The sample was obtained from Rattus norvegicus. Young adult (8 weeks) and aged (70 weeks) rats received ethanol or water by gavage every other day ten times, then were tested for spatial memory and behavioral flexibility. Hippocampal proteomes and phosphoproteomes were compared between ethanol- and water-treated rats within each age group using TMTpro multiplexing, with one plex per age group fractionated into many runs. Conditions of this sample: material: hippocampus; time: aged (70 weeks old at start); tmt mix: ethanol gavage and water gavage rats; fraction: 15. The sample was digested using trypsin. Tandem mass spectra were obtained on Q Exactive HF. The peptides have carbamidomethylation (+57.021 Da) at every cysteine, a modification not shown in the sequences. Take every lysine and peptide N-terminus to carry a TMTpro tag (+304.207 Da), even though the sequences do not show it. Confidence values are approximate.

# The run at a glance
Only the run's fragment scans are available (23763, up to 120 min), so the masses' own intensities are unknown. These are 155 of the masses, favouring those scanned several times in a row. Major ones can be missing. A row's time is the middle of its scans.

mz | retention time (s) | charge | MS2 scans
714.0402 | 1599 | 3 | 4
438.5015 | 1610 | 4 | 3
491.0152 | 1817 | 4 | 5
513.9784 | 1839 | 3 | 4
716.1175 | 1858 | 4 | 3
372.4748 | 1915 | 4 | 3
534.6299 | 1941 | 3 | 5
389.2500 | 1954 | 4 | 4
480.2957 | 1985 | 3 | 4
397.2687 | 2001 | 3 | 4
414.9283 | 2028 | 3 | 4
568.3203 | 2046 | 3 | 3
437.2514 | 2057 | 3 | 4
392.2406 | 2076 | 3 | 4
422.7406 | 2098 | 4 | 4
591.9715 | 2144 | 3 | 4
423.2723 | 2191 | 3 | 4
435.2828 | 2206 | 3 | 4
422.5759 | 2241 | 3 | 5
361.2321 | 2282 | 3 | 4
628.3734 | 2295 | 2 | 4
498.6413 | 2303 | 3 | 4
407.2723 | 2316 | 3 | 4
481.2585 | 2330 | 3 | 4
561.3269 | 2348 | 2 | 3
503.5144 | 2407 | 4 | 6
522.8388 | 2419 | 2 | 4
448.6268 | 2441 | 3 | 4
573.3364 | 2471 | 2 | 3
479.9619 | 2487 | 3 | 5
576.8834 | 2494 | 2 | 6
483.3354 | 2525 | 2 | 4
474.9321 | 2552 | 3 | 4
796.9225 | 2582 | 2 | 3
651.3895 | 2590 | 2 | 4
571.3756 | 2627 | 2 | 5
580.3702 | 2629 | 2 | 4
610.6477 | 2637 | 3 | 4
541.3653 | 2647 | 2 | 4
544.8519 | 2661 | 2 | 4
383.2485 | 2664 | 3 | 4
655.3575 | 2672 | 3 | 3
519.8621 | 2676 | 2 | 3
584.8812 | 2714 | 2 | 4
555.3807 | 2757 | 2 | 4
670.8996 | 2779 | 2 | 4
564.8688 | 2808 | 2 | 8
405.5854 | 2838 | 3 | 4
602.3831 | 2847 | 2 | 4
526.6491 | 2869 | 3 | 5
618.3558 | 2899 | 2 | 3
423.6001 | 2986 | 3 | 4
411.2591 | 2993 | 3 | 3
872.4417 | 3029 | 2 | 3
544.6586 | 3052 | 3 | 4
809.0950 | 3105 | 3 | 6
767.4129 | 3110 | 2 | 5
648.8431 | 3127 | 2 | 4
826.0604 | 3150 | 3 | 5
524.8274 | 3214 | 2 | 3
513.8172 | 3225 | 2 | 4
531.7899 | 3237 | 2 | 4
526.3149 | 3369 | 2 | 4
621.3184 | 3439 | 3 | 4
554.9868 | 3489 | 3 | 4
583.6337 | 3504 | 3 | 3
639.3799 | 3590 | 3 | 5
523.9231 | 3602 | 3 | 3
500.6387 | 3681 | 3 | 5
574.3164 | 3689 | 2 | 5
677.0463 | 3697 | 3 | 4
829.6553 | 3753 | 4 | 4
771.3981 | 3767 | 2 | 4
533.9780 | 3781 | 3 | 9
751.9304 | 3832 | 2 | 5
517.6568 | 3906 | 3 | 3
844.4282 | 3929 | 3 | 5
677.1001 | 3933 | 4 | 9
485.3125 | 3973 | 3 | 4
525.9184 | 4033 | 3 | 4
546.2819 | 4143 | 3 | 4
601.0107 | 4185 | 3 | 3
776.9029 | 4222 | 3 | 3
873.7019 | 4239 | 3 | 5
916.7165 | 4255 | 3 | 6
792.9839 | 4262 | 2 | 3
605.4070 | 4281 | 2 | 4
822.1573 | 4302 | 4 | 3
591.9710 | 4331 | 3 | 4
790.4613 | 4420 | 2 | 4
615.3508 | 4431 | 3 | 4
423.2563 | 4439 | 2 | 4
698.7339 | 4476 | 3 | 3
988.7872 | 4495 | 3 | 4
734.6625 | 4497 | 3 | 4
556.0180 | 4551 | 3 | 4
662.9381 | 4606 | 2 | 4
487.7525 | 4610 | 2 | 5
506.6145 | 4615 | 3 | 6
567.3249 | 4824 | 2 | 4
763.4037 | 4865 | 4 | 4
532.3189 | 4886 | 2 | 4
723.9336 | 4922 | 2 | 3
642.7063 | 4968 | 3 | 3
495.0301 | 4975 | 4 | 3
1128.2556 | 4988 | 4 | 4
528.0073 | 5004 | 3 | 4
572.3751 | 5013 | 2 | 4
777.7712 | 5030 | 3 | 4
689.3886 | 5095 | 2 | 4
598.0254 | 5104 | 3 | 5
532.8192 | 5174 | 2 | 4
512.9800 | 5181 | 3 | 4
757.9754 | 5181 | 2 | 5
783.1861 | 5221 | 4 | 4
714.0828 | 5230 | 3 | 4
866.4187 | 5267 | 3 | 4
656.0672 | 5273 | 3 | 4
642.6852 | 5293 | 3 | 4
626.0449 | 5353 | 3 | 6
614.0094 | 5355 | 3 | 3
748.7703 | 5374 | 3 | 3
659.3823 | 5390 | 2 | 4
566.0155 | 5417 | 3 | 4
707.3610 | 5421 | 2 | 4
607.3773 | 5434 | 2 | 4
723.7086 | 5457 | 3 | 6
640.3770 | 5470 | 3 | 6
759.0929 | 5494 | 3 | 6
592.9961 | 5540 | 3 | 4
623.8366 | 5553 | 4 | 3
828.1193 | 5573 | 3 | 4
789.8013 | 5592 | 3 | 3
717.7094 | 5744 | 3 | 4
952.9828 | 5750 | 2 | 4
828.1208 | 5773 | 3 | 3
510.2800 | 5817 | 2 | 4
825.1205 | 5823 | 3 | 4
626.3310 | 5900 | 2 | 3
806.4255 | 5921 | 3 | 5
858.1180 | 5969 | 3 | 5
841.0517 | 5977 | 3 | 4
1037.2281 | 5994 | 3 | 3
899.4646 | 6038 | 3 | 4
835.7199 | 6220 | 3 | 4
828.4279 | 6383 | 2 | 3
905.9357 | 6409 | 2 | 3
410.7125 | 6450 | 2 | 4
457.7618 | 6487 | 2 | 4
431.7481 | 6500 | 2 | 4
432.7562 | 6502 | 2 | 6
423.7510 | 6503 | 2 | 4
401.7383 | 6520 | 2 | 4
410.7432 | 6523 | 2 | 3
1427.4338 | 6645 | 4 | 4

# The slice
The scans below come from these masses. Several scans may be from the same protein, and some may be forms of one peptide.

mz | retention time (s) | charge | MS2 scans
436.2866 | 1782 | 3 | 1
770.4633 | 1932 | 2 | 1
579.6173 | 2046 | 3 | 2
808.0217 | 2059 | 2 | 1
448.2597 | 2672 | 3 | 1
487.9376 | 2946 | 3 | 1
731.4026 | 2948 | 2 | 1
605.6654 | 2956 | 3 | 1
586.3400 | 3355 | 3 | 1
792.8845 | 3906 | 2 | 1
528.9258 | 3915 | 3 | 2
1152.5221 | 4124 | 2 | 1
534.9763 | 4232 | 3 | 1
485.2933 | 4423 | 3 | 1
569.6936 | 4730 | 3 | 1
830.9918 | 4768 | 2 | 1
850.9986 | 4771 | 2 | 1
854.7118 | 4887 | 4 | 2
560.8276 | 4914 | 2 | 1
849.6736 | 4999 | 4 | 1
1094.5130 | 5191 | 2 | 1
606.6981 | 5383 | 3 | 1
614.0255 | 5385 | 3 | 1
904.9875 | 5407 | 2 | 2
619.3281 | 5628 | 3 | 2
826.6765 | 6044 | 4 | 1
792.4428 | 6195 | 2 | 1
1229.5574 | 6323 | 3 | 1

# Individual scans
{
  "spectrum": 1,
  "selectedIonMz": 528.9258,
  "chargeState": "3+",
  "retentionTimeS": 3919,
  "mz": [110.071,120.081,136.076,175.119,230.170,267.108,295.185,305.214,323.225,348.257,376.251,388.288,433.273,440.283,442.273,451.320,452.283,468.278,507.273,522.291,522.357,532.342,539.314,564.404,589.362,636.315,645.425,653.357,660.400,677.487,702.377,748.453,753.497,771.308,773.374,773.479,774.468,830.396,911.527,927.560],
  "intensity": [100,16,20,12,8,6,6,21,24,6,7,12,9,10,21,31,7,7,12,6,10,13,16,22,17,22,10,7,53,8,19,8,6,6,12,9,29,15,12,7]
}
Fragment matches: 175.119 is y1 +R; 376.251 is b1 +A; 539.314 is b2 +Y; 702.377 is b3 +Y; 348.257 is a1; 120.081 is imm. F; 136.076 is imm. Y; 305.214 is cleaved tag
Sequence: AYYLACGFCR - fairly confident

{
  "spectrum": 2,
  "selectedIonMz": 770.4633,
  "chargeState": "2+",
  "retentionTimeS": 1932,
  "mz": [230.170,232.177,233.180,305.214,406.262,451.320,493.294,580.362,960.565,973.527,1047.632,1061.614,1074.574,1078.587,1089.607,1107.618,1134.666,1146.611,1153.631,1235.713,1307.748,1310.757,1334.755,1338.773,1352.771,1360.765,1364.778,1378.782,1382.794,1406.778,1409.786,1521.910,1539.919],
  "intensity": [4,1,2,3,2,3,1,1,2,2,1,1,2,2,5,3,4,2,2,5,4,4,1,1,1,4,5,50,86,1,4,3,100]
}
Fragment matches: -
Sequence: unidentified

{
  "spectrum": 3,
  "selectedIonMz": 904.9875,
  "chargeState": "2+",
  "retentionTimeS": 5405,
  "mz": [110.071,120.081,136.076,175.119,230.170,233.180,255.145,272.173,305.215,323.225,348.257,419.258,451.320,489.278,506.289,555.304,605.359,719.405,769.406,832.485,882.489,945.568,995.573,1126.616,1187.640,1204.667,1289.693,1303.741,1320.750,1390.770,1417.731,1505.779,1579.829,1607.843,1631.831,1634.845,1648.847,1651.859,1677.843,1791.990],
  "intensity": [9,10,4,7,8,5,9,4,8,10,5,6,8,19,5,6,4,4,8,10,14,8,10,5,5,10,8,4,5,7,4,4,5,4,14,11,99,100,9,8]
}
Fragment matches: 175.119 is y1 +R; 272.173 is y2 +P; 555.304 is y4 +PW; 1187.640 is y9; 1417.731 is y11 +ET; 769.406 is b4; 882.489 is b5 +L; 995.573 is b6 +L; 1126.616 is b7 +M; 1634.845 is b11; 255.145 is y2-NH3; 120.081 is imm. F; 305.215 is cleaved tag
Sequence: SETFLLMQPWPR - confident

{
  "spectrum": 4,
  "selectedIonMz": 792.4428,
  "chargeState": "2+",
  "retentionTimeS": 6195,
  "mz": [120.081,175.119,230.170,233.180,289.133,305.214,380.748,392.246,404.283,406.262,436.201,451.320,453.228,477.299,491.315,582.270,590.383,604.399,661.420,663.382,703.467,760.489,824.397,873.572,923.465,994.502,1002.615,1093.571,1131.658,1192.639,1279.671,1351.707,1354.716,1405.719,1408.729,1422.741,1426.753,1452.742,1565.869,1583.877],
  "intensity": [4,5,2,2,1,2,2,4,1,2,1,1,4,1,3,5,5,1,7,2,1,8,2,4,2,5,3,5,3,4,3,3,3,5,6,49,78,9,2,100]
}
Fragment matches: 175.119 is y1 +R; 453.228 is y3 +FM; 582.270 is y4 +E; 824.397 is y6 +LE; 923.465 is y7 +V; 994.502 is y8 +A; 1093.571 is y9 +V; 1192.639 is y10 +V; 392.246 is b1 +S; 491.315 is b2 +V; 590.383 is b3 +V; 661.420 is b4 +A; 760.489 is b5 +V; 873.572 is b6 +L; 1002.615 is b7 +E; 1131.658 is b8 +E; 289.133 is y2-NH3; 436.201 is y3-NH3; 1583.877 is p; 120.081 is imm. F; 305.214 is cleaved tag
Sequence: SVVAVLEEFMR - confident

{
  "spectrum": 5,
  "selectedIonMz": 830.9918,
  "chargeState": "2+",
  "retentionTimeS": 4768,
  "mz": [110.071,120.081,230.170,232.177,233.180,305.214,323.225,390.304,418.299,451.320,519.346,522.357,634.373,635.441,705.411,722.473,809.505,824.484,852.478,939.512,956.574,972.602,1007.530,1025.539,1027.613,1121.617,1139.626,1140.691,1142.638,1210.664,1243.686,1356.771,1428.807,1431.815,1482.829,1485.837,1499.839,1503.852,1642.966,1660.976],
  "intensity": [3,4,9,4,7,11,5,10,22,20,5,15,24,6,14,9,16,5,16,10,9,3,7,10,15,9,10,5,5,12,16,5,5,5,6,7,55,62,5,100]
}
Fragment matches: 451.320 is y1 +K; 522.357 is y2 +A; 635.441 is y3 +L; 722.473 is y4 +S; 809.505 is y5 +S; 956.574 is y6 +F; 1027.613 is y7 +A; 1142.638 is y8 +D; 1243.686 is y9 +T; 418.299 is b1 +I; 519.346 is b2 +T; 634.373 is b3 +D; 705.411 is b4 +A; 852.478 is b5 +F; 939.512 is b6 +S; 1139.626 is b8 +SL; 1210.664 is b9 +A; 1121.617 is b8-H2O; 390.304 is a1; 824.484 is a5; 1660.976 is p; 120.081 is imm. F; 305.214 is cleaved tag
Sequence: ITDAFSSLAK - confident

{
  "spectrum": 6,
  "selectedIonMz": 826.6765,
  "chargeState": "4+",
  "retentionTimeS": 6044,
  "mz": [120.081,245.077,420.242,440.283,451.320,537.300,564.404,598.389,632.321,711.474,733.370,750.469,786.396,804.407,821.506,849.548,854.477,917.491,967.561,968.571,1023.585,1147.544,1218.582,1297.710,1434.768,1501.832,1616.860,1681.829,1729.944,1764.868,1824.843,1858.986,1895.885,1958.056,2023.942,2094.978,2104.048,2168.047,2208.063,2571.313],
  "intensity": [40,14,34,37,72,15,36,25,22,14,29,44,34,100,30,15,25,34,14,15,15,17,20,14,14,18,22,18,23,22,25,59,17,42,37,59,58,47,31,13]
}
Fragment matches: 451.320 is y1 +K; 564.404 is y2 +L; 750.469 is y4 +GE; 821.506 is y5 +A; 854.477 is y13^2; 1858.986 is y14 +E[+21.9819]; 1958.056 is y15 +V; 2571.313 is y21; 420.242 is b1 +D; 632.321 is b3 +PD; 733.370 is b4 +T; 804.407 is b5 +A; 917.491 is b6 +I; 1147.544 is b8 +DD; 1218.582 is b9 +A; 1824.843 is b14; 1895.885 is b15 +A; 2023.942 is b16 +Q; 2094.978 is b17 +A; 2208.063 is b18 +L; 786.396 is b5-H2O; 120.081 is imm. F
Sequence: DPDTAIDDAQVELDAQALFQAGELK, carrying a sodium ion in place of a proton (+21.982 Da) at an undetermined site - fairly confident

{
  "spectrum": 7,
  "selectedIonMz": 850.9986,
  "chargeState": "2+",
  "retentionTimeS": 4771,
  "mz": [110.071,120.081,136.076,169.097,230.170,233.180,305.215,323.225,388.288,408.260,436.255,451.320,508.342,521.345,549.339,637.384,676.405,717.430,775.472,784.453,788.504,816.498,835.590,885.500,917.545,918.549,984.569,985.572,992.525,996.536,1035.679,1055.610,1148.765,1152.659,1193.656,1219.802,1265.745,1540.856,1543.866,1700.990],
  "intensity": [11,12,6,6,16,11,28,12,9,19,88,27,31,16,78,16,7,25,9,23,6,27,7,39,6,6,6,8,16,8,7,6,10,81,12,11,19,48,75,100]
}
Fragment matches: 451.320 is y1 +K; 508.342 is y2 +G; 637.384 is y3 +E; 784.453 is y4 +F; 885.500 is y5 +T; 984.569 is y6 +V; 1055.610 is y7 +A; 1152.659 is y8 +P; 1265.745 is y9 +L; 436.255 is b1 +M; 549.339 is b2 +L; 717.430 is b4 +PA; 816.498 is b5 +V; 917.545 is b6 +T; 1193.656 is b8 +FE; 408.260 is a1; 521.345 is a2; 788.504 is a5; 1700.990 is p; 169.097 is internal PA; 120.081 is imm. F; 305.215 is cleaved tag; 918.549 is b6 iso1
Sequence: MLPAVTFEGK - confident

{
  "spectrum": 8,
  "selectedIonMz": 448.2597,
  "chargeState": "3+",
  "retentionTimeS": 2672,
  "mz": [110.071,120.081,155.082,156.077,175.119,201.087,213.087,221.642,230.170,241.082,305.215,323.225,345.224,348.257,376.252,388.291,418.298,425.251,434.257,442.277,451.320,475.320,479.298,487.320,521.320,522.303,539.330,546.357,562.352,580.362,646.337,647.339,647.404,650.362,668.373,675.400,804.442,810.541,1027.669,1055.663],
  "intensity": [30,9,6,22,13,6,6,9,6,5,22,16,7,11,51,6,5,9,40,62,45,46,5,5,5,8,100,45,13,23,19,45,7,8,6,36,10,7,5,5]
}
Fragment matches: 175.119 is y1 +R; 345.224 is y3 +GL; 442.277 is y4 +P; 221.642 is y4^2; 539.330 is y5 +P; 668.373 is y6 +E; 376.252 is b1 +A; 475.320 is b2 +V; 546.357 is b3 +A; 675.400 is b4 +E; 804.442 is b5 +E; 425.251 is y4-NH3; 522.303 is y5-NH3; 650.362 is y6-H2O; 348.257 is a1; 647.404 is a4; 155.082 is internal PG; 201.087 is internal AE; 305.215 is cleaved tag
Sequence: AVAEEPPGLR - confident

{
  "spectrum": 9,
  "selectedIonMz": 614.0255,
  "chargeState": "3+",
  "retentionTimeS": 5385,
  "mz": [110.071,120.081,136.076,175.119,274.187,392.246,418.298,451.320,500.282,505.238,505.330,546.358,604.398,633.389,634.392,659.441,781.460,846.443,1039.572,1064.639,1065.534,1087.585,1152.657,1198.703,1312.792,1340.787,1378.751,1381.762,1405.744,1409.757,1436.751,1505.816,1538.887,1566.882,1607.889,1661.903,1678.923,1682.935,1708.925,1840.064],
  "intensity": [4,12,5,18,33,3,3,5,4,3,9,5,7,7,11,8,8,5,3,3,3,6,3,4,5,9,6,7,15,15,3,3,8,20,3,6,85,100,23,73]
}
Fragment matches: -
Sequence: unknown

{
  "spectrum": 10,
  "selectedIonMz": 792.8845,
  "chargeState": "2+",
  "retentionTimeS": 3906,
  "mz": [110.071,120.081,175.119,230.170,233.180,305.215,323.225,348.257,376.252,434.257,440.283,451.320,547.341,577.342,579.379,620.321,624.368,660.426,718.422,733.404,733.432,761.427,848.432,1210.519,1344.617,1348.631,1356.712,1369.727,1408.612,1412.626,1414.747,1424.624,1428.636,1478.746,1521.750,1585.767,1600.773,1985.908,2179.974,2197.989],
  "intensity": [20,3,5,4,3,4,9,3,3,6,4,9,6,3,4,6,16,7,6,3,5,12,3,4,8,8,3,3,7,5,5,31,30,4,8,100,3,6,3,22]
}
Fragment matches: 175.119 is y1 +R; 376.252 is b1 +A; 348.257 is a1; 120.081 is imm. F; 305.215 is cleaved tag
Sequence: AYYLACGFCR - tentative

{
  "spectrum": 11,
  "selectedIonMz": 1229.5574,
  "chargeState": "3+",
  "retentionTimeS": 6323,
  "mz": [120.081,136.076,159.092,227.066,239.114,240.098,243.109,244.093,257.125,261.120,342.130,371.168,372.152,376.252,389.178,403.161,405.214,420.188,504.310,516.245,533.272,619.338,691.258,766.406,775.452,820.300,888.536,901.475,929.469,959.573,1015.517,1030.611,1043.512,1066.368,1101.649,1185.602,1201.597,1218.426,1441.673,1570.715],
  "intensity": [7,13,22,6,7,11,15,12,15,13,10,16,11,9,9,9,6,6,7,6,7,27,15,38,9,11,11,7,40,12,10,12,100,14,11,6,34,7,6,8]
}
Fragment matches: 261.120 is y2 +QN; 389.178 is y3 +Q; 376.252 is b1 +A; 504.310 is b2 +Q; 619.338 is b3 +D; 766.406 is b4 +F; 929.469 is b5 +Y; 1043.512 is b6 +N; 1441.673 is b9 +WPD; 1570.715 is b10 +E; 243.109 is y2-H2O; 244.093 is y2-NH3; 371.168 is y3-H2O; 372.152 is y3-NH3; 901.475 is a5; 1015.517 is a6; 257.125 is internal QQ; 342.130 is internal PDE; 405.214 is internal QYI; 420.188 is internal QQY; 533.272 is internal QQYI; 691.258 is internal PDESFD; 120.081 is imm. F; 136.076 is imm. Y; 159.092 is imm. W
Sequence: AQDFYNWPDESFDEMDSTLAVQQYIQQN - fairly confident

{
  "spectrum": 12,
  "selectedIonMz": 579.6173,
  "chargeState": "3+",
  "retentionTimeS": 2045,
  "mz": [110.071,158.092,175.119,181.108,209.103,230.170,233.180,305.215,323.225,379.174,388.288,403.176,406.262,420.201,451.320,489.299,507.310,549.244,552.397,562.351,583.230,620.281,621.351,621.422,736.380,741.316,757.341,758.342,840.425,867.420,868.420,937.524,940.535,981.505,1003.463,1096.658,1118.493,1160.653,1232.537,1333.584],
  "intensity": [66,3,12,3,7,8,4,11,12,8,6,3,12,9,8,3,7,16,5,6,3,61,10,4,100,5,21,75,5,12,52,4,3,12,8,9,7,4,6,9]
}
Fragment matches: 175.119 is y1 +R; 420.201 is y3 +NM; 549.244 is y4 +E; 620.281 is y5 +A; 757.341 is y6 +H; 379.174 is y6^2; 406.262 is b1 +T; 507.310 is b2 +T; 621.351 is b3 +N; 736.380 is b4 +D; 867.420 is b5 +M; 158.092 is y1-NH3; 403.176 is y3-NH3; 489.299 is b2-H2O; 181.108 is internal HA-CO; 209.103 is internal HA; 110.071 is imm. H; 305.215 is cleaved tag
Sequence: TTNDMIHAENMR - confident

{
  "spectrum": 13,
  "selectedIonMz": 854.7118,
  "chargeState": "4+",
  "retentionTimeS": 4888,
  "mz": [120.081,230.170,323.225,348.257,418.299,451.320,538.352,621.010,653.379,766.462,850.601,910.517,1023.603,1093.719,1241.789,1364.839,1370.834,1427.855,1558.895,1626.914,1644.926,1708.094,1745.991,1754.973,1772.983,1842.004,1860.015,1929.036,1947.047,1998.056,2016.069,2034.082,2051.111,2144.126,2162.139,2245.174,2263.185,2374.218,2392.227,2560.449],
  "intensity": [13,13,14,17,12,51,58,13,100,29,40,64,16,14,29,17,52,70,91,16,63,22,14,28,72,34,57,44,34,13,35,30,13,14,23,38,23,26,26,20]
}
Fragment matches: 451.320 is y1 +K; 538.352 is y2 +S; 653.379 is y3 +N[+0.9840]; 766.462 is y4 +L; 910.517 is y6 +GS; 1023.603 is y7 +I; 418.299 is b1 +L; 850.601 is b2 +K; 1241.789 is b5 +PFF; 1370.834 is b6 +E; 1427.855 is b7 +G; 1558.895 is b8 +M; 120.081 is imm. F
Sequence: LKPFFEGMSQSSSQTEIGSLN[+0.9840]SK - confident

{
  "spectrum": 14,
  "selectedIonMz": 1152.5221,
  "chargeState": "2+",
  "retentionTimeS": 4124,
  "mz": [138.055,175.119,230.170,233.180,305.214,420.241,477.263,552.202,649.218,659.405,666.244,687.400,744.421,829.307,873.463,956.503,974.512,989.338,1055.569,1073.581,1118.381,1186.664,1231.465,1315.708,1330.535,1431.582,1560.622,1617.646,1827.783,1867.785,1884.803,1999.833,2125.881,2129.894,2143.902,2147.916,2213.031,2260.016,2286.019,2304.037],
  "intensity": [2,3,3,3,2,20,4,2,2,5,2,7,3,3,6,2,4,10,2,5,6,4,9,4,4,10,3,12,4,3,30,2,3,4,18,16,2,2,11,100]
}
Fragment matches: 175.119 is y1 +R; 552.202 is y4 +CGC; 666.244 is y5 +N; 829.307 is y6 +Y; 989.338 is y7 +C; 1118.381 is y8 +E; 1231.465 is y9 +L; 1330.535 is y10 +V; 1431.582 is y11 +T; 1560.622 is y12 +E; 1617.646 is y13 +G; 1827.783 is y15 +PL; 1884.803 is y16 +G; 420.241 is b1 +D; 477.263 is b2 +G; 687.400 is b4 +PL; 744.421 is b5 +G; 873.463 is b6 +E; 974.512 is b7 +T; 1073.581 is b8 +V; 1186.664 is b9 +L; 1315.708 is b10 +E; 649.218 is y5-NH3; 1867.785 is y16-NH3; 956.503 is b7-H2O; 1055.569 is b8-H2O; 659.405 is a4; 2304.037 is p; 305.214 is cleaved tag
Sequence: DGPLGETVLECYNCGCR - confident

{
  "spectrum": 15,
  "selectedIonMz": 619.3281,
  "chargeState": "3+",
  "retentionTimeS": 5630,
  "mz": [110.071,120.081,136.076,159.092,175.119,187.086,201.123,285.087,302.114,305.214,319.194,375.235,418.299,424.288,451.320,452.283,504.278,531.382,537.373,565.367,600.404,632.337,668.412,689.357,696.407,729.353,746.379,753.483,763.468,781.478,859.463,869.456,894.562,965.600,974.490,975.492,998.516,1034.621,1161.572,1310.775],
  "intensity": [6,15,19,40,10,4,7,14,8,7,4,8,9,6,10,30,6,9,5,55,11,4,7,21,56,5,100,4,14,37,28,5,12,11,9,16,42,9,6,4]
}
Fragment matches: 175.119 is y1 +R; 375.235 is y3 +SL; 504.278 is y4 +E; 632.337 is y5 +Q; 689.357 is y6 +G; 746.379 is y7 +G; 859.463 is y8 +I; 974.490 is y9 +D; 452.283 is b1 +F; 565.367 is b2 +L; 696.407 is b3 +M; 729.353 is y7-NH3; 424.288 is a1; 537.373 is a2; 668.412 is a3; 201.123 is internal SL; 302.114 is internal WD; 120.081 is imm. F; 159.092 is imm. W; 305.214 is cleaved tag
Sequence: FLMWDIGGQESLR - confident

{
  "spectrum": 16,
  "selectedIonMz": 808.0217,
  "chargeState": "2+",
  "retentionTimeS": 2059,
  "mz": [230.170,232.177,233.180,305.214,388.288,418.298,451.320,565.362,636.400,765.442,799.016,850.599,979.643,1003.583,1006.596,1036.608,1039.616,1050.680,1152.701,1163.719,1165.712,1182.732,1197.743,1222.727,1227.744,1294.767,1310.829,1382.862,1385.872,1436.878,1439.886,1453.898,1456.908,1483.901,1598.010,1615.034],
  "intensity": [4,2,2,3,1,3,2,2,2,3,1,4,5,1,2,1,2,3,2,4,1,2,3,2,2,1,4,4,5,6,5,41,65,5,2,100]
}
Fragment matches: -
Sequence: no peptide assigned

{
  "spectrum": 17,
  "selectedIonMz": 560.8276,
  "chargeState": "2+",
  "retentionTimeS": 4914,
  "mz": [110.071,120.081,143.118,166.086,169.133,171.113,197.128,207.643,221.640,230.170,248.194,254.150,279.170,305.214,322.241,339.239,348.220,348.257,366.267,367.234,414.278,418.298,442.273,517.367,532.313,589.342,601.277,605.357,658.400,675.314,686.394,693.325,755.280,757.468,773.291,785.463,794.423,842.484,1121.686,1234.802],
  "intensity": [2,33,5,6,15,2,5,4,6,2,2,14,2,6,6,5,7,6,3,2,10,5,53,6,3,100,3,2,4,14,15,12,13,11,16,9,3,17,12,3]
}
Fragment matches: 166.086 is y1 +F; 279.170 is y2 +L; 532.313 is y5 +PVG; 442.273 is b1 +H; 589.342 is b2 +F; 686.394 is b3 +P; 785.463 is b4 +V; 842.484 is b5 +G; 414.278 is a1; 658.400 is a3; 757.468 is a4; 143.118 is internal GL-CO; 169.133 is internal PV-CO; 171.113 is internal GL; 197.128 is internal PV; 254.150 is internal PVG; 367.234 is internal PVGL; 110.071 is imm. H; 120.081 is imm. F; 305.214 is cleaved tag
Sequence: HFPVGLF - confident

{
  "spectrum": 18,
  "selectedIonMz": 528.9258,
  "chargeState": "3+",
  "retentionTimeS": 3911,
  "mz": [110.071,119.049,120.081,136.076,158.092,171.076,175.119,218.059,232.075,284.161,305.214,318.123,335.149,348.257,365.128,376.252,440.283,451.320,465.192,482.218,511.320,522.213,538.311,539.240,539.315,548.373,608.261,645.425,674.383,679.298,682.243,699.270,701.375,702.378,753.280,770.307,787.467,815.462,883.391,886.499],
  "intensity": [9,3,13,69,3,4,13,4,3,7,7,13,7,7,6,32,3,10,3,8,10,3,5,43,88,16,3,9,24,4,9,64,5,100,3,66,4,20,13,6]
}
The same precursor as scan 1 and at about the same time. The peaks in common include that scan's b1, b2, b3 and y1.
Fragment matches: 175.119 is y1 +R; 335.149 is y2 +C; 482.218 is y3 +F; 539.240 is y4 +G; 699.270 is y5 +C; 770.307 is y6 +A; 883.391 is y7 +L; 376.252 is b1 +A; 539.315 is b2 +Y; 702.378 is b3 +Y; 815.462 is b4 +L; 886.499 is b5 +A; 158.092 is y1-NH3; 318.123 is y2-NH3; 465.192 is y3-NH3; 522.213 is y4-NH3; 682.243 is y5-NH3; 753.280 is y6-NH3; 348.257 is a1; 511.320 is a2; 674.383 is a3; 787.467 is a4; 218.059 is internal CG; 232.075 is internal AC; 365.128 is internal CGF; 120.081 is imm. F; 136.076 is imm. Y; 305.214 is cleaved tag
Sequence: AYYLACGFCR - confident

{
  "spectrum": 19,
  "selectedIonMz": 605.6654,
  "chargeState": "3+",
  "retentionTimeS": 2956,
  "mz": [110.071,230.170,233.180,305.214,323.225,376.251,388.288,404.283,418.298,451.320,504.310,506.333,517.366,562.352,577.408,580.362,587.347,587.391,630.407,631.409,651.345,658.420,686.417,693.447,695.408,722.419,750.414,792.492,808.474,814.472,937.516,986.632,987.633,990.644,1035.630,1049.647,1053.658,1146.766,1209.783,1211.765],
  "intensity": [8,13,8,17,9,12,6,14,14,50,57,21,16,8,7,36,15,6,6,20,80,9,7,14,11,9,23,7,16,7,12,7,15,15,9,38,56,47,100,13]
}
Fragment matches: 451.320 is y1 +K; 580.362 is y2 +E; 693.447 is y3 +L; 808.474 is y4 +D; 937.516 is y5 +E; 376.251 is b1 +A; 504.310 is b2 +Q; 651.345 is b3 +M[+15.9949]; 750.414 is b4 +V; 562.352 is y2-H2O; 587.347 is b3-CH4SO; 686.417 is b4-CH4SO; 814.472 is b5-CH4SO; 722.419 is a4; 305.214 is cleaved tag
Sequence: AQM[+15.9949]VQEDLEK - confident

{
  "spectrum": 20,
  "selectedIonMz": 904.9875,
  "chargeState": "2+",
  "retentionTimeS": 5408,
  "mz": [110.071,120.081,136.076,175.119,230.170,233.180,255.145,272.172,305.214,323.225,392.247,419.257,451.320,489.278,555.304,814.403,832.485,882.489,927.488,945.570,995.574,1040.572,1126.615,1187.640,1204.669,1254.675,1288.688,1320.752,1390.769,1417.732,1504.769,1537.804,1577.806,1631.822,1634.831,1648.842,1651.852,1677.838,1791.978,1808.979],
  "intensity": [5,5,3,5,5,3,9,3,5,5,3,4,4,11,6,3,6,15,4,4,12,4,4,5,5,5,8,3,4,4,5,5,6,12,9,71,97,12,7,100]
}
Same precursor as scan 3 and at about the same time. Recurring here: that scan's b5, b6, b7, y1, y2, y4, y9 and y11.
Fragment matches: 175.119 is y1 +R; 272.172 is y2 +P; 555.304 is y4 +PW; 814.403 is y6 +MQ; 927.488 is y7 +L; 1040.572 is y8 +L; 1187.640 is y9 +F; 1288.688 is y10 +T; 1417.732 is y11 +E; 392.247 is b1 +S; 882.489 is b5; 995.574 is b6 +L; 1126.615 is b7 +M; 1254.675 is b8 +Q; 1537.804 is b10 +PW; 255.145 is y2-NH3; 1808.979 is p; 120.081 is imm. F; 305.214 is cleaved tag
Sequence: SETFLLMQPWPR - confident

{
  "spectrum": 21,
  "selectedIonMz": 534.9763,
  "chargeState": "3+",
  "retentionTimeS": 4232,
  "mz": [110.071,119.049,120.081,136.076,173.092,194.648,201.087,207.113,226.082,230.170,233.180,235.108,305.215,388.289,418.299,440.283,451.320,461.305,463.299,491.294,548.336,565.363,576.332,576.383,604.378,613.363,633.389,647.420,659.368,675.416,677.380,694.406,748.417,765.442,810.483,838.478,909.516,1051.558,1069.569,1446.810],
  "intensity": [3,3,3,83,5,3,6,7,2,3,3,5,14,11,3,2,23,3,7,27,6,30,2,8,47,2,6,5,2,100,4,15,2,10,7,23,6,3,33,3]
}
Fragment matches: 451.320 is y1 +K; 565.363 is y2 +N; 694.406 is y3 +E; 765.442 is y4 +A; 491.294 is b1 +W; 604.378 is b2 +L; 675.416 is b3 +A; 838.478 is b4 +Y; 909.516 is b5 +A; 548.336 is y2-NH3; 677.380 is y3-NH3; 748.417 is y4-NH3; 463.299 is a1; 576.383 is a2; 647.420 is a3; 810.483 is a4; 173.092 is internal AE-CO; 201.087 is internal AE; 207.113 is internal AY-CO; 235.108 is internal AY; 136.076 is imm. Y; 305.215 is cleaved tag
Sequence: WLAYAENK - confident

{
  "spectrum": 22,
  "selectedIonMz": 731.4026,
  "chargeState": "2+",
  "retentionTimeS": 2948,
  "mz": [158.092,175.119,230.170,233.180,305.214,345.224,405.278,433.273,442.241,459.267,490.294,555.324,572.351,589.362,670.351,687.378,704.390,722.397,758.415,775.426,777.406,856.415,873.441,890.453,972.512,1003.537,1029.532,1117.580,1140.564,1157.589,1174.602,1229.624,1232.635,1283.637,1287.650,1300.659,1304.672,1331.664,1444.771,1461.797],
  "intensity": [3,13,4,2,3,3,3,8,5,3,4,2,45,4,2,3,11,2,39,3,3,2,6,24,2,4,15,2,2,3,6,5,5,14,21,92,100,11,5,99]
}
Fragment matches: 175.119 is y1 +R; 345.224 is y3 +GL; 459.267 is y4 +N; 572.351 is y5 +I; 687.378 is y6 +D; 758.415 is y7 +A; 873.441 is y8 +D; 972.512 is y9 +V; 1029.532 is y10 +G; 433.273 is b1 +Q; 490.294 is b2 +G; 589.362 is b3 +V; 704.390 is b4 +D; 775.426 is b5 +A; 890.453 is b6 +D; 1003.537 is b7 +I; 1117.580 is b8 +N; 1174.602 is b9 +G; 158.092 is y1-NH3; 442.241 is y4-NH3; 555.324 is y5-NH3; 670.351 is y6-NH3; 856.415 is y8-NH3; 405.278 is a1; 722.397 is p-H2O^2; 1461.797 is p; 305.214 is cleaved tag
Sequence: QGVDADINGLR - confident

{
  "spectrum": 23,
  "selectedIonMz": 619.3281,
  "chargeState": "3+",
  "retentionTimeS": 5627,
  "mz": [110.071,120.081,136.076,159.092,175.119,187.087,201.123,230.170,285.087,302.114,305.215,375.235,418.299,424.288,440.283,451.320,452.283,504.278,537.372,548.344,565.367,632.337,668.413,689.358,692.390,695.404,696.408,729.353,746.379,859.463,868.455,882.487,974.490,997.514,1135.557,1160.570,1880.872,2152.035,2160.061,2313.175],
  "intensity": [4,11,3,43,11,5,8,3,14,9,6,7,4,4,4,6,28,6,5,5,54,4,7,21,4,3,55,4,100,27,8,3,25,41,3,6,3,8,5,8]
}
The same precursor as scan 15 and at about the same time. The peaks in common include that scan's y1, y3, y4, y5, y6, y7, y8 and y9.
Fragment matches: 175.119 is y1 +R; 375.235 is y3 +SL; 504.278 is y4 +E; 632.337 is y5 +Q; 689.358 is y6 +G; 746.379 is y7 +G; 859.463 is y8 +I; 974.490 is y9 +D; 1160.570 is y10 +W; 452.283 is b1 +F; 565.367 is b2 +L; 696.408 is b3 +M; 882.487 is b4 +W; 997.514 is b5 +D; 729.353 is y7-NH3; 424.288 is a1; 537.372 is a2; 668.413 is a3; 201.123 is internal SL; 302.114 is internal WD; 120.081 is imm. F; 159.092 is imm. W; 305.215 is cleaved tag
Sequence: FLMWDIGGQESLR - confident

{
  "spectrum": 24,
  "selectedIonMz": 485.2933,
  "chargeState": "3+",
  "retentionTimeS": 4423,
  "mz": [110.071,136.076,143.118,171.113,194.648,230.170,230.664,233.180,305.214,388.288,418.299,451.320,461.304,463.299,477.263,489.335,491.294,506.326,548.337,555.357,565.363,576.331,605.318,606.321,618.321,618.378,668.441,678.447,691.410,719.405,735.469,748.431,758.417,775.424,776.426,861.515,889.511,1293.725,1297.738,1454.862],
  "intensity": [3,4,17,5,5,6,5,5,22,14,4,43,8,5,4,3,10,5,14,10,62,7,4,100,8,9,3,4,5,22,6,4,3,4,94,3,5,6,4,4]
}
Fragment matches: 451.320 is y1 +K; 565.363 is y2 +N; 678.447 is y3 +L; 735.469 is y4 +G; 491.294 is b1 +W; 606.321 is b2 +D; 719.405 is b3 +L; 776.426 is b4 +G; 889.511 is b5 +L; 548.337 is y2-NH3; 758.417 is b4-H2O; 463.299 is a1; 691.410 is a3; 748.431 is a4; 861.515 is a5; 143.118 is internal LG-CO; 171.113 is internal LG; 305.214 is cleaved tag
Sequence: WDLGLNK - confident

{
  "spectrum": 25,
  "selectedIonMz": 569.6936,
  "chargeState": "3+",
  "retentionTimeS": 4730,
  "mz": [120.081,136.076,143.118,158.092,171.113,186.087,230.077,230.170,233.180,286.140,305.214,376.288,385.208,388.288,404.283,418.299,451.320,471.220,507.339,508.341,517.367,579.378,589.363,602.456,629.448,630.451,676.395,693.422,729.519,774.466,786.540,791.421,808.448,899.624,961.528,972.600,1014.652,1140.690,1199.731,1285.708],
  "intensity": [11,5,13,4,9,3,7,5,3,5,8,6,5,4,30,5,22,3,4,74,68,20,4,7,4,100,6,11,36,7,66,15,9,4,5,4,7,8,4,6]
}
Fragment matches: 451.320 is y1 +K; 508.341 is y2 +G; 579.378 is y3 +A; 693.422 is y4 +N; 808.448 is y5 +D; 404.283 is b1 +V; 517.367 is b2 +I; 630.451 is b3 +I; 729.519 is b4 +V; 786.540 is b5 +G; 899.624 is b6 +L; 1014.652 is b7 +D; 1199.731 is b9 +NA; 676.395 is y4-NH3; 791.421 is y5-NH3; 961.528 is y7-NH3; 376.288 is a1; 602.456 is a3; 143.118 is internal GL-CO; 158.092 is internal NA-CO; 171.113 is internal GL; 186.087 is internal NA; 230.077 is internal DN; 286.140 is internal GLD; 385.208 is internal VGLD; 305.214 is cleaved tag
Sequence: VIIVGLDNAGK - confident

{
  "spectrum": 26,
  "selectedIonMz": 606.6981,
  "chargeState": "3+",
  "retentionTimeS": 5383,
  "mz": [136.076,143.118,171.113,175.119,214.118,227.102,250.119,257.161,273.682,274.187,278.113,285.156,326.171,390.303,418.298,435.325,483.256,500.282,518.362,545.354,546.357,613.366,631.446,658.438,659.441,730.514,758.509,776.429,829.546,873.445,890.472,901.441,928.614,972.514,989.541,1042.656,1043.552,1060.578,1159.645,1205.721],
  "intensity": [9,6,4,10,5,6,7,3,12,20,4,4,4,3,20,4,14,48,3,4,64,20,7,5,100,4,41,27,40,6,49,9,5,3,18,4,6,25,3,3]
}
Fragment matches: 175.119 is y1 +R; 274.187 is y2 +V; 500.282 is y4 +PE; 613.366 is y5 +I; 776.429 is y6 +Y; 890.472 is y7 +N; 989.541 is y8 +V; 1060.578 is y9 +A; 1159.645 is y10 +V; 418.298 is b1 +I; 546.357 is b2 +Q; 659.441 is b3 +L; 758.509 is b4 +V; 829.546 is b5 +A; 928.614 is b6 +V; 1042.656 is b7 +N; 1205.721 is b8 +Y; 257.161 is y2-NH3; 483.256 is y4-NH3; 873.445 is y7-NH3; 972.514 is y8-NH3; 1043.552 is y9-NH3; 390.303 is a1; 518.362 is a2; 631.446 is a3; 730.514 is a4; 143.118 is internal VA-CO; 171.113 is internal VA; 214.118 is internal VN; 227.102 is internal PE; 250.119 is internal NY-CO; 278.113 is internal NY; 285.156 is internal AVN; 326.171 is internal PEV; 136.076 is imm. Y
Sequence: IQLVAVNYIPEVR - confident

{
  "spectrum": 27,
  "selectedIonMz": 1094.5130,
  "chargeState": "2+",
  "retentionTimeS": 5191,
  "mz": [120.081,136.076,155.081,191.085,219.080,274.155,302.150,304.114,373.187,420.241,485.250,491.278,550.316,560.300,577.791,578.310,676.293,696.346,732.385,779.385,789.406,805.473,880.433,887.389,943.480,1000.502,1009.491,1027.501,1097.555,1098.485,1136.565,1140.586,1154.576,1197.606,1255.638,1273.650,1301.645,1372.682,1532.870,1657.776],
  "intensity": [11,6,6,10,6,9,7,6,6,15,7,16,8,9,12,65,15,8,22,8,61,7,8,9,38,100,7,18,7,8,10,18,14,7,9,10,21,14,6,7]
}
Fragment matches: 887.389 is y8; 420.241 is b1 +D; 491.278 is b2 +A; 578.310 is b3 +S; 732.385 is b5 +PG; 789.406 is b6 +G; 943.480 is b8 +PG; 1000.502 is b9 +G; 1097.555 is b10 +P; 1154.576 is b11 +G; 1301.645 is b12 +F; 1372.682 is b13 +A; 560.300 is b3-H2O; 1136.565 is b11-H2O; 1657.776 is b16-H2O; 550.316 is a3; 1273.650 is a12; 155.081 is internal PG; 191.085 is internal SM-CO; 219.080 is internal SM; 302.150 is internal PGF; 304.114 is internal STD; 373.187 is internal PGFA; 120.081 is imm. F; 136.076 is imm. Y
Sequence: DASPGGPGGPGFASTDISMY - confident

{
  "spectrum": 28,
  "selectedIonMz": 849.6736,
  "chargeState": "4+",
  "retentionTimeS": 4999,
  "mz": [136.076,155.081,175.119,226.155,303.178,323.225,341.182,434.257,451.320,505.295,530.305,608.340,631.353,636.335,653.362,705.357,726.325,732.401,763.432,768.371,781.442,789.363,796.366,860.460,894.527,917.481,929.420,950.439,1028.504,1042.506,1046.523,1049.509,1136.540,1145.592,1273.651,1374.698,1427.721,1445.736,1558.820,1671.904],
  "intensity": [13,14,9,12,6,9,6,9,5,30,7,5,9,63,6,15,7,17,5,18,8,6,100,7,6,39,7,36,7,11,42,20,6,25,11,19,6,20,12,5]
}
Fragment matches: 175.119 is y1 +R; 303.178 is y2 +Q; 530.305 is y4 +NL; 631.353 is y5 +T; 732.401 is y6 +T; 860.460 is y7 +Q; 917.481 is y8 +G; 1046.523 is y9 +E; 1145.592 is y10 +V; 1273.651 is y11 +Q; 1374.698 is y12 +T; 1445.736 is y13 +A; 1558.820 is y14 +L; 1671.904 is y15 +L; 434.257 is b1 +E; 505.295 is b2 +A; 636.335 is b3 +M; 796.366 is b4 +C; 950.439 is b6 +PG; 1049.509 is b7 +V; 1136.540 is b8 +S; 1028.504 is y9-H2O; 1427.721 is y13-H2O; 608.340 is a3; 768.371 is a4; 155.081 is internal PG; 341.182 is internal PGVS
Sequence: EAMCPGVSGEDSSLLLATQVEGQTTNLQR - confident

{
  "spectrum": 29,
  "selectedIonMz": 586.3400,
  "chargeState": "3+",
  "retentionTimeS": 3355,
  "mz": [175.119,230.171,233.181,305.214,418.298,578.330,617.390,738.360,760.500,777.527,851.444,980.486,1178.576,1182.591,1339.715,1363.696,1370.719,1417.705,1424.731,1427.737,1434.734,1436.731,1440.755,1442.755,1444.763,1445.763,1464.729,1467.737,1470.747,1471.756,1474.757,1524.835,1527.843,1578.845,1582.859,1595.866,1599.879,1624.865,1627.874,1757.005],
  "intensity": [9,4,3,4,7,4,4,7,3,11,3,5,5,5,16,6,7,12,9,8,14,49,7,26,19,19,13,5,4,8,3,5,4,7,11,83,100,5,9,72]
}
Fragment matches: 175.119 is y1 +R; 777.527 is y4 +GLK; 1339.715 is y8; 418.298 is b1 +I; 578.330 is b2 +C; 738.360 is b3 +C; 851.444 is b4 +L; 980.486 is b5 +E; 760.500 is y4-NH3; 1757.005 is p; 305.214 is cleaved tag
Sequence: ICCLEGLKR - fairly confident

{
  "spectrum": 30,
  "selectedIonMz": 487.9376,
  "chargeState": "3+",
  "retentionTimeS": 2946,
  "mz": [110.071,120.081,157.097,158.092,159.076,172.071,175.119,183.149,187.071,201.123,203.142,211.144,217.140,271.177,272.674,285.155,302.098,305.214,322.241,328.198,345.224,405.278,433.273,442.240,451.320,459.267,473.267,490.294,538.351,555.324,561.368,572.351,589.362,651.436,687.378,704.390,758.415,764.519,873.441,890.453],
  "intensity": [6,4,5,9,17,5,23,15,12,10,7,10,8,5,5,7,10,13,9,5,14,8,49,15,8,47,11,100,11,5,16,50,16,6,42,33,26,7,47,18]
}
Same neutral mass as scan 22, at another charge and at about the same time. Shared peaks include that scan's b6, y1, y3, y4, y5, y6, y7 and y8.
Fragment matches: 175.119 is y1 +R; 345.224 is y3 +GL; 459.267 is y4 +N; 572.351 is y5 +I; 687.378 is y6 +D; 758.415 is y7 +A; 873.441 is y8 +D; 433.273 is b1 +Q; 490.294 is b2 +G; 589.362 is b3 +V; 704.390 is b4 +D; 890.453 is b6 +AD; 158.092 is y1-NH3; 271.177 is y2-NH3; 328.198 is y3-NH3; 442.240 is y4-NH3; 555.324 is y5-NH3; 473.267 is b2-NH3; 405.278 is a1; 561.368 is a3; 157.097 is internal GV; 159.076 is internal DA-CO; 172.071 is internal NG; 187.071 is internal DA; 285.155 is internal ING; 302.098 is internal DAD; 305.214 is cleaved tag
Sequence: QGVDADINGLR - confident

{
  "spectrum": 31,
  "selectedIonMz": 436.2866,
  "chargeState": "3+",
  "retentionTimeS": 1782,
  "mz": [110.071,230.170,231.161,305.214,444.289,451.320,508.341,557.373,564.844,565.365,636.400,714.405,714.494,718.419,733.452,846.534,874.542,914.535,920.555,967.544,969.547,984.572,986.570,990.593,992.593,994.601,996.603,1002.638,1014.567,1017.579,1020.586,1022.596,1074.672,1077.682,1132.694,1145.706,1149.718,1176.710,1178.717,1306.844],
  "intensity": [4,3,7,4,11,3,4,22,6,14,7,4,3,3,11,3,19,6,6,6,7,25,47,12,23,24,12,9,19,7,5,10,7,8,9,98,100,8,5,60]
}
Fragment matches: 451.320 is y1 +K; 508.341 is y2 +G; 565.365 is y3 +G; 636.400 is y4 +A; 733.452 is y5 +P; 846.534 is y6 +L; 231.161 is b1^2 +R; 557.373 is b2-NH3; 1306.844 is p; 305.214 is cleaved tag
Sequence: RLPAGGK - fairly confident

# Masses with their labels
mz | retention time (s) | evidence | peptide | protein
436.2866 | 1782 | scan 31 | RLPAGGK | Syt7 (or a close relative)
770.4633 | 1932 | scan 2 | not assigned | -
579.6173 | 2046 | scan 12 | TTNDMIHAENMR | Msn
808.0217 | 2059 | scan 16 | not assigned | -
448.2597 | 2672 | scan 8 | AVAEEPPGLR | Abcf1
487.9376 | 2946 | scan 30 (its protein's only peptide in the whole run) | QGVDADINGLR | KRT9 of Homo sapiens (or a close relative), a contaminant (rests on one peptide)
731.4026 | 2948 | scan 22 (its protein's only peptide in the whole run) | QGVDADINGLR | KRT9 of Homo sapiens (or a close relative), a contaminant (rests on one peptide)
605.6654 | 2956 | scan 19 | AQM[+15.9949]VQEDLEK | Msn
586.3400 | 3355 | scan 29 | ICCLEGLKR | Cacng8
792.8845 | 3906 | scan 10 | AYYLACGFCR (uncertain) | Dctn4, if the peptide is right
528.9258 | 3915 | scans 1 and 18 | AYYLACGFCR | Dctn4
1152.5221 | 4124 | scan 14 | DGPLGETVLECYNCGCR | Upf1
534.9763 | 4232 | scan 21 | WLAYAENK | Bcas3
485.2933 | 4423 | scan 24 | WDLGLNK | Upf1
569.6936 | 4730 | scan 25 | VIIVGLDNAGK | Arl5a
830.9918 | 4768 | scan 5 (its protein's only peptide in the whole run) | ITDAFSSLAK | Vps33b (rests on one peptide)
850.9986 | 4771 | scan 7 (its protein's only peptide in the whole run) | MLPAVTFEGK | Uap1l1 (rests on one peptide)
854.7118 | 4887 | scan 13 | LKPFFEGMSQSSSQTEIGSLN[+0.9840]SK | Pacs1
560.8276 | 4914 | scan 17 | HFPVGLF | Pacs1
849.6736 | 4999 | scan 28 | EAMCPGVSGEDSSLLLATQVEGQTTNLQR | Jup
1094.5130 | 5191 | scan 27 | DASPGGPGGPGFASTDISMY | Cacng8
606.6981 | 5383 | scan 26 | IQLVAVNYIPEVR | Dctn4
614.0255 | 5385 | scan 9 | not assigned | -
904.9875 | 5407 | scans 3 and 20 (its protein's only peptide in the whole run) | SETFLLMQPWPR | Tmem132a (rests on one peptide)
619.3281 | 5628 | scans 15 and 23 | FLMWDIGGQESLR | Arl5a
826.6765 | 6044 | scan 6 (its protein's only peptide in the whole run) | DPDTAIDDAQVELDAQALFQAGELK with a sodium ion in place of a proton (+21.982 Da); the site is not settled | Anxa5 (rests on one peptide)
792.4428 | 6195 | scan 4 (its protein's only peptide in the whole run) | SVVAVLEEFMR | C10h17orf75 (rests on one peptide)
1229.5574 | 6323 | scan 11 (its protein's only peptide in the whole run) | AQDFYNWPDESFDEMDSTLAVQQYIQQN | Mob4 (rests on one peptide)

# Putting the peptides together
- Scans 1, 18 and 26: 2 peptides of Dynactin subunit 4 (Dctn4, Q9QUR2). These scans cover residues 106-115 and 305-317 of its 467 residues. Scan 10 may belong here too.
- Scans 12 and 19: 2 peptides of Moesin (Msn, O35763). These scans cover residues 449-458 and 539-550 of its 577 residues.
- Scans 13 and 17: 2 peptides of Phosphofurin acidic cluster sorting protein 1 (Pacs1, O88588). These scans cover residues 397-419 and 949-955 of its 961 residues.
- Scans 14 and 24: 2 peptides of Regulator of nonsense transcripts 1 (Upf1, A0A0U1RS25). These scans cover residues 168-184 and 328-334 of its 1124 residues.
- Scans 15, 23 and 25: 2 peptides of ADP-ribosylation factor-like protein 5A (Arl5a, P51646). These scans cover residues 19-29 and 62-74 of its 179 residues.
- Scans 27 and 29: 2 peptides of Voltage-dependent calcium channel gamma-8 subunit (Cacng8, Q8VHW5). These scans cover residues 89-97 and 288-307 of its 421 residues.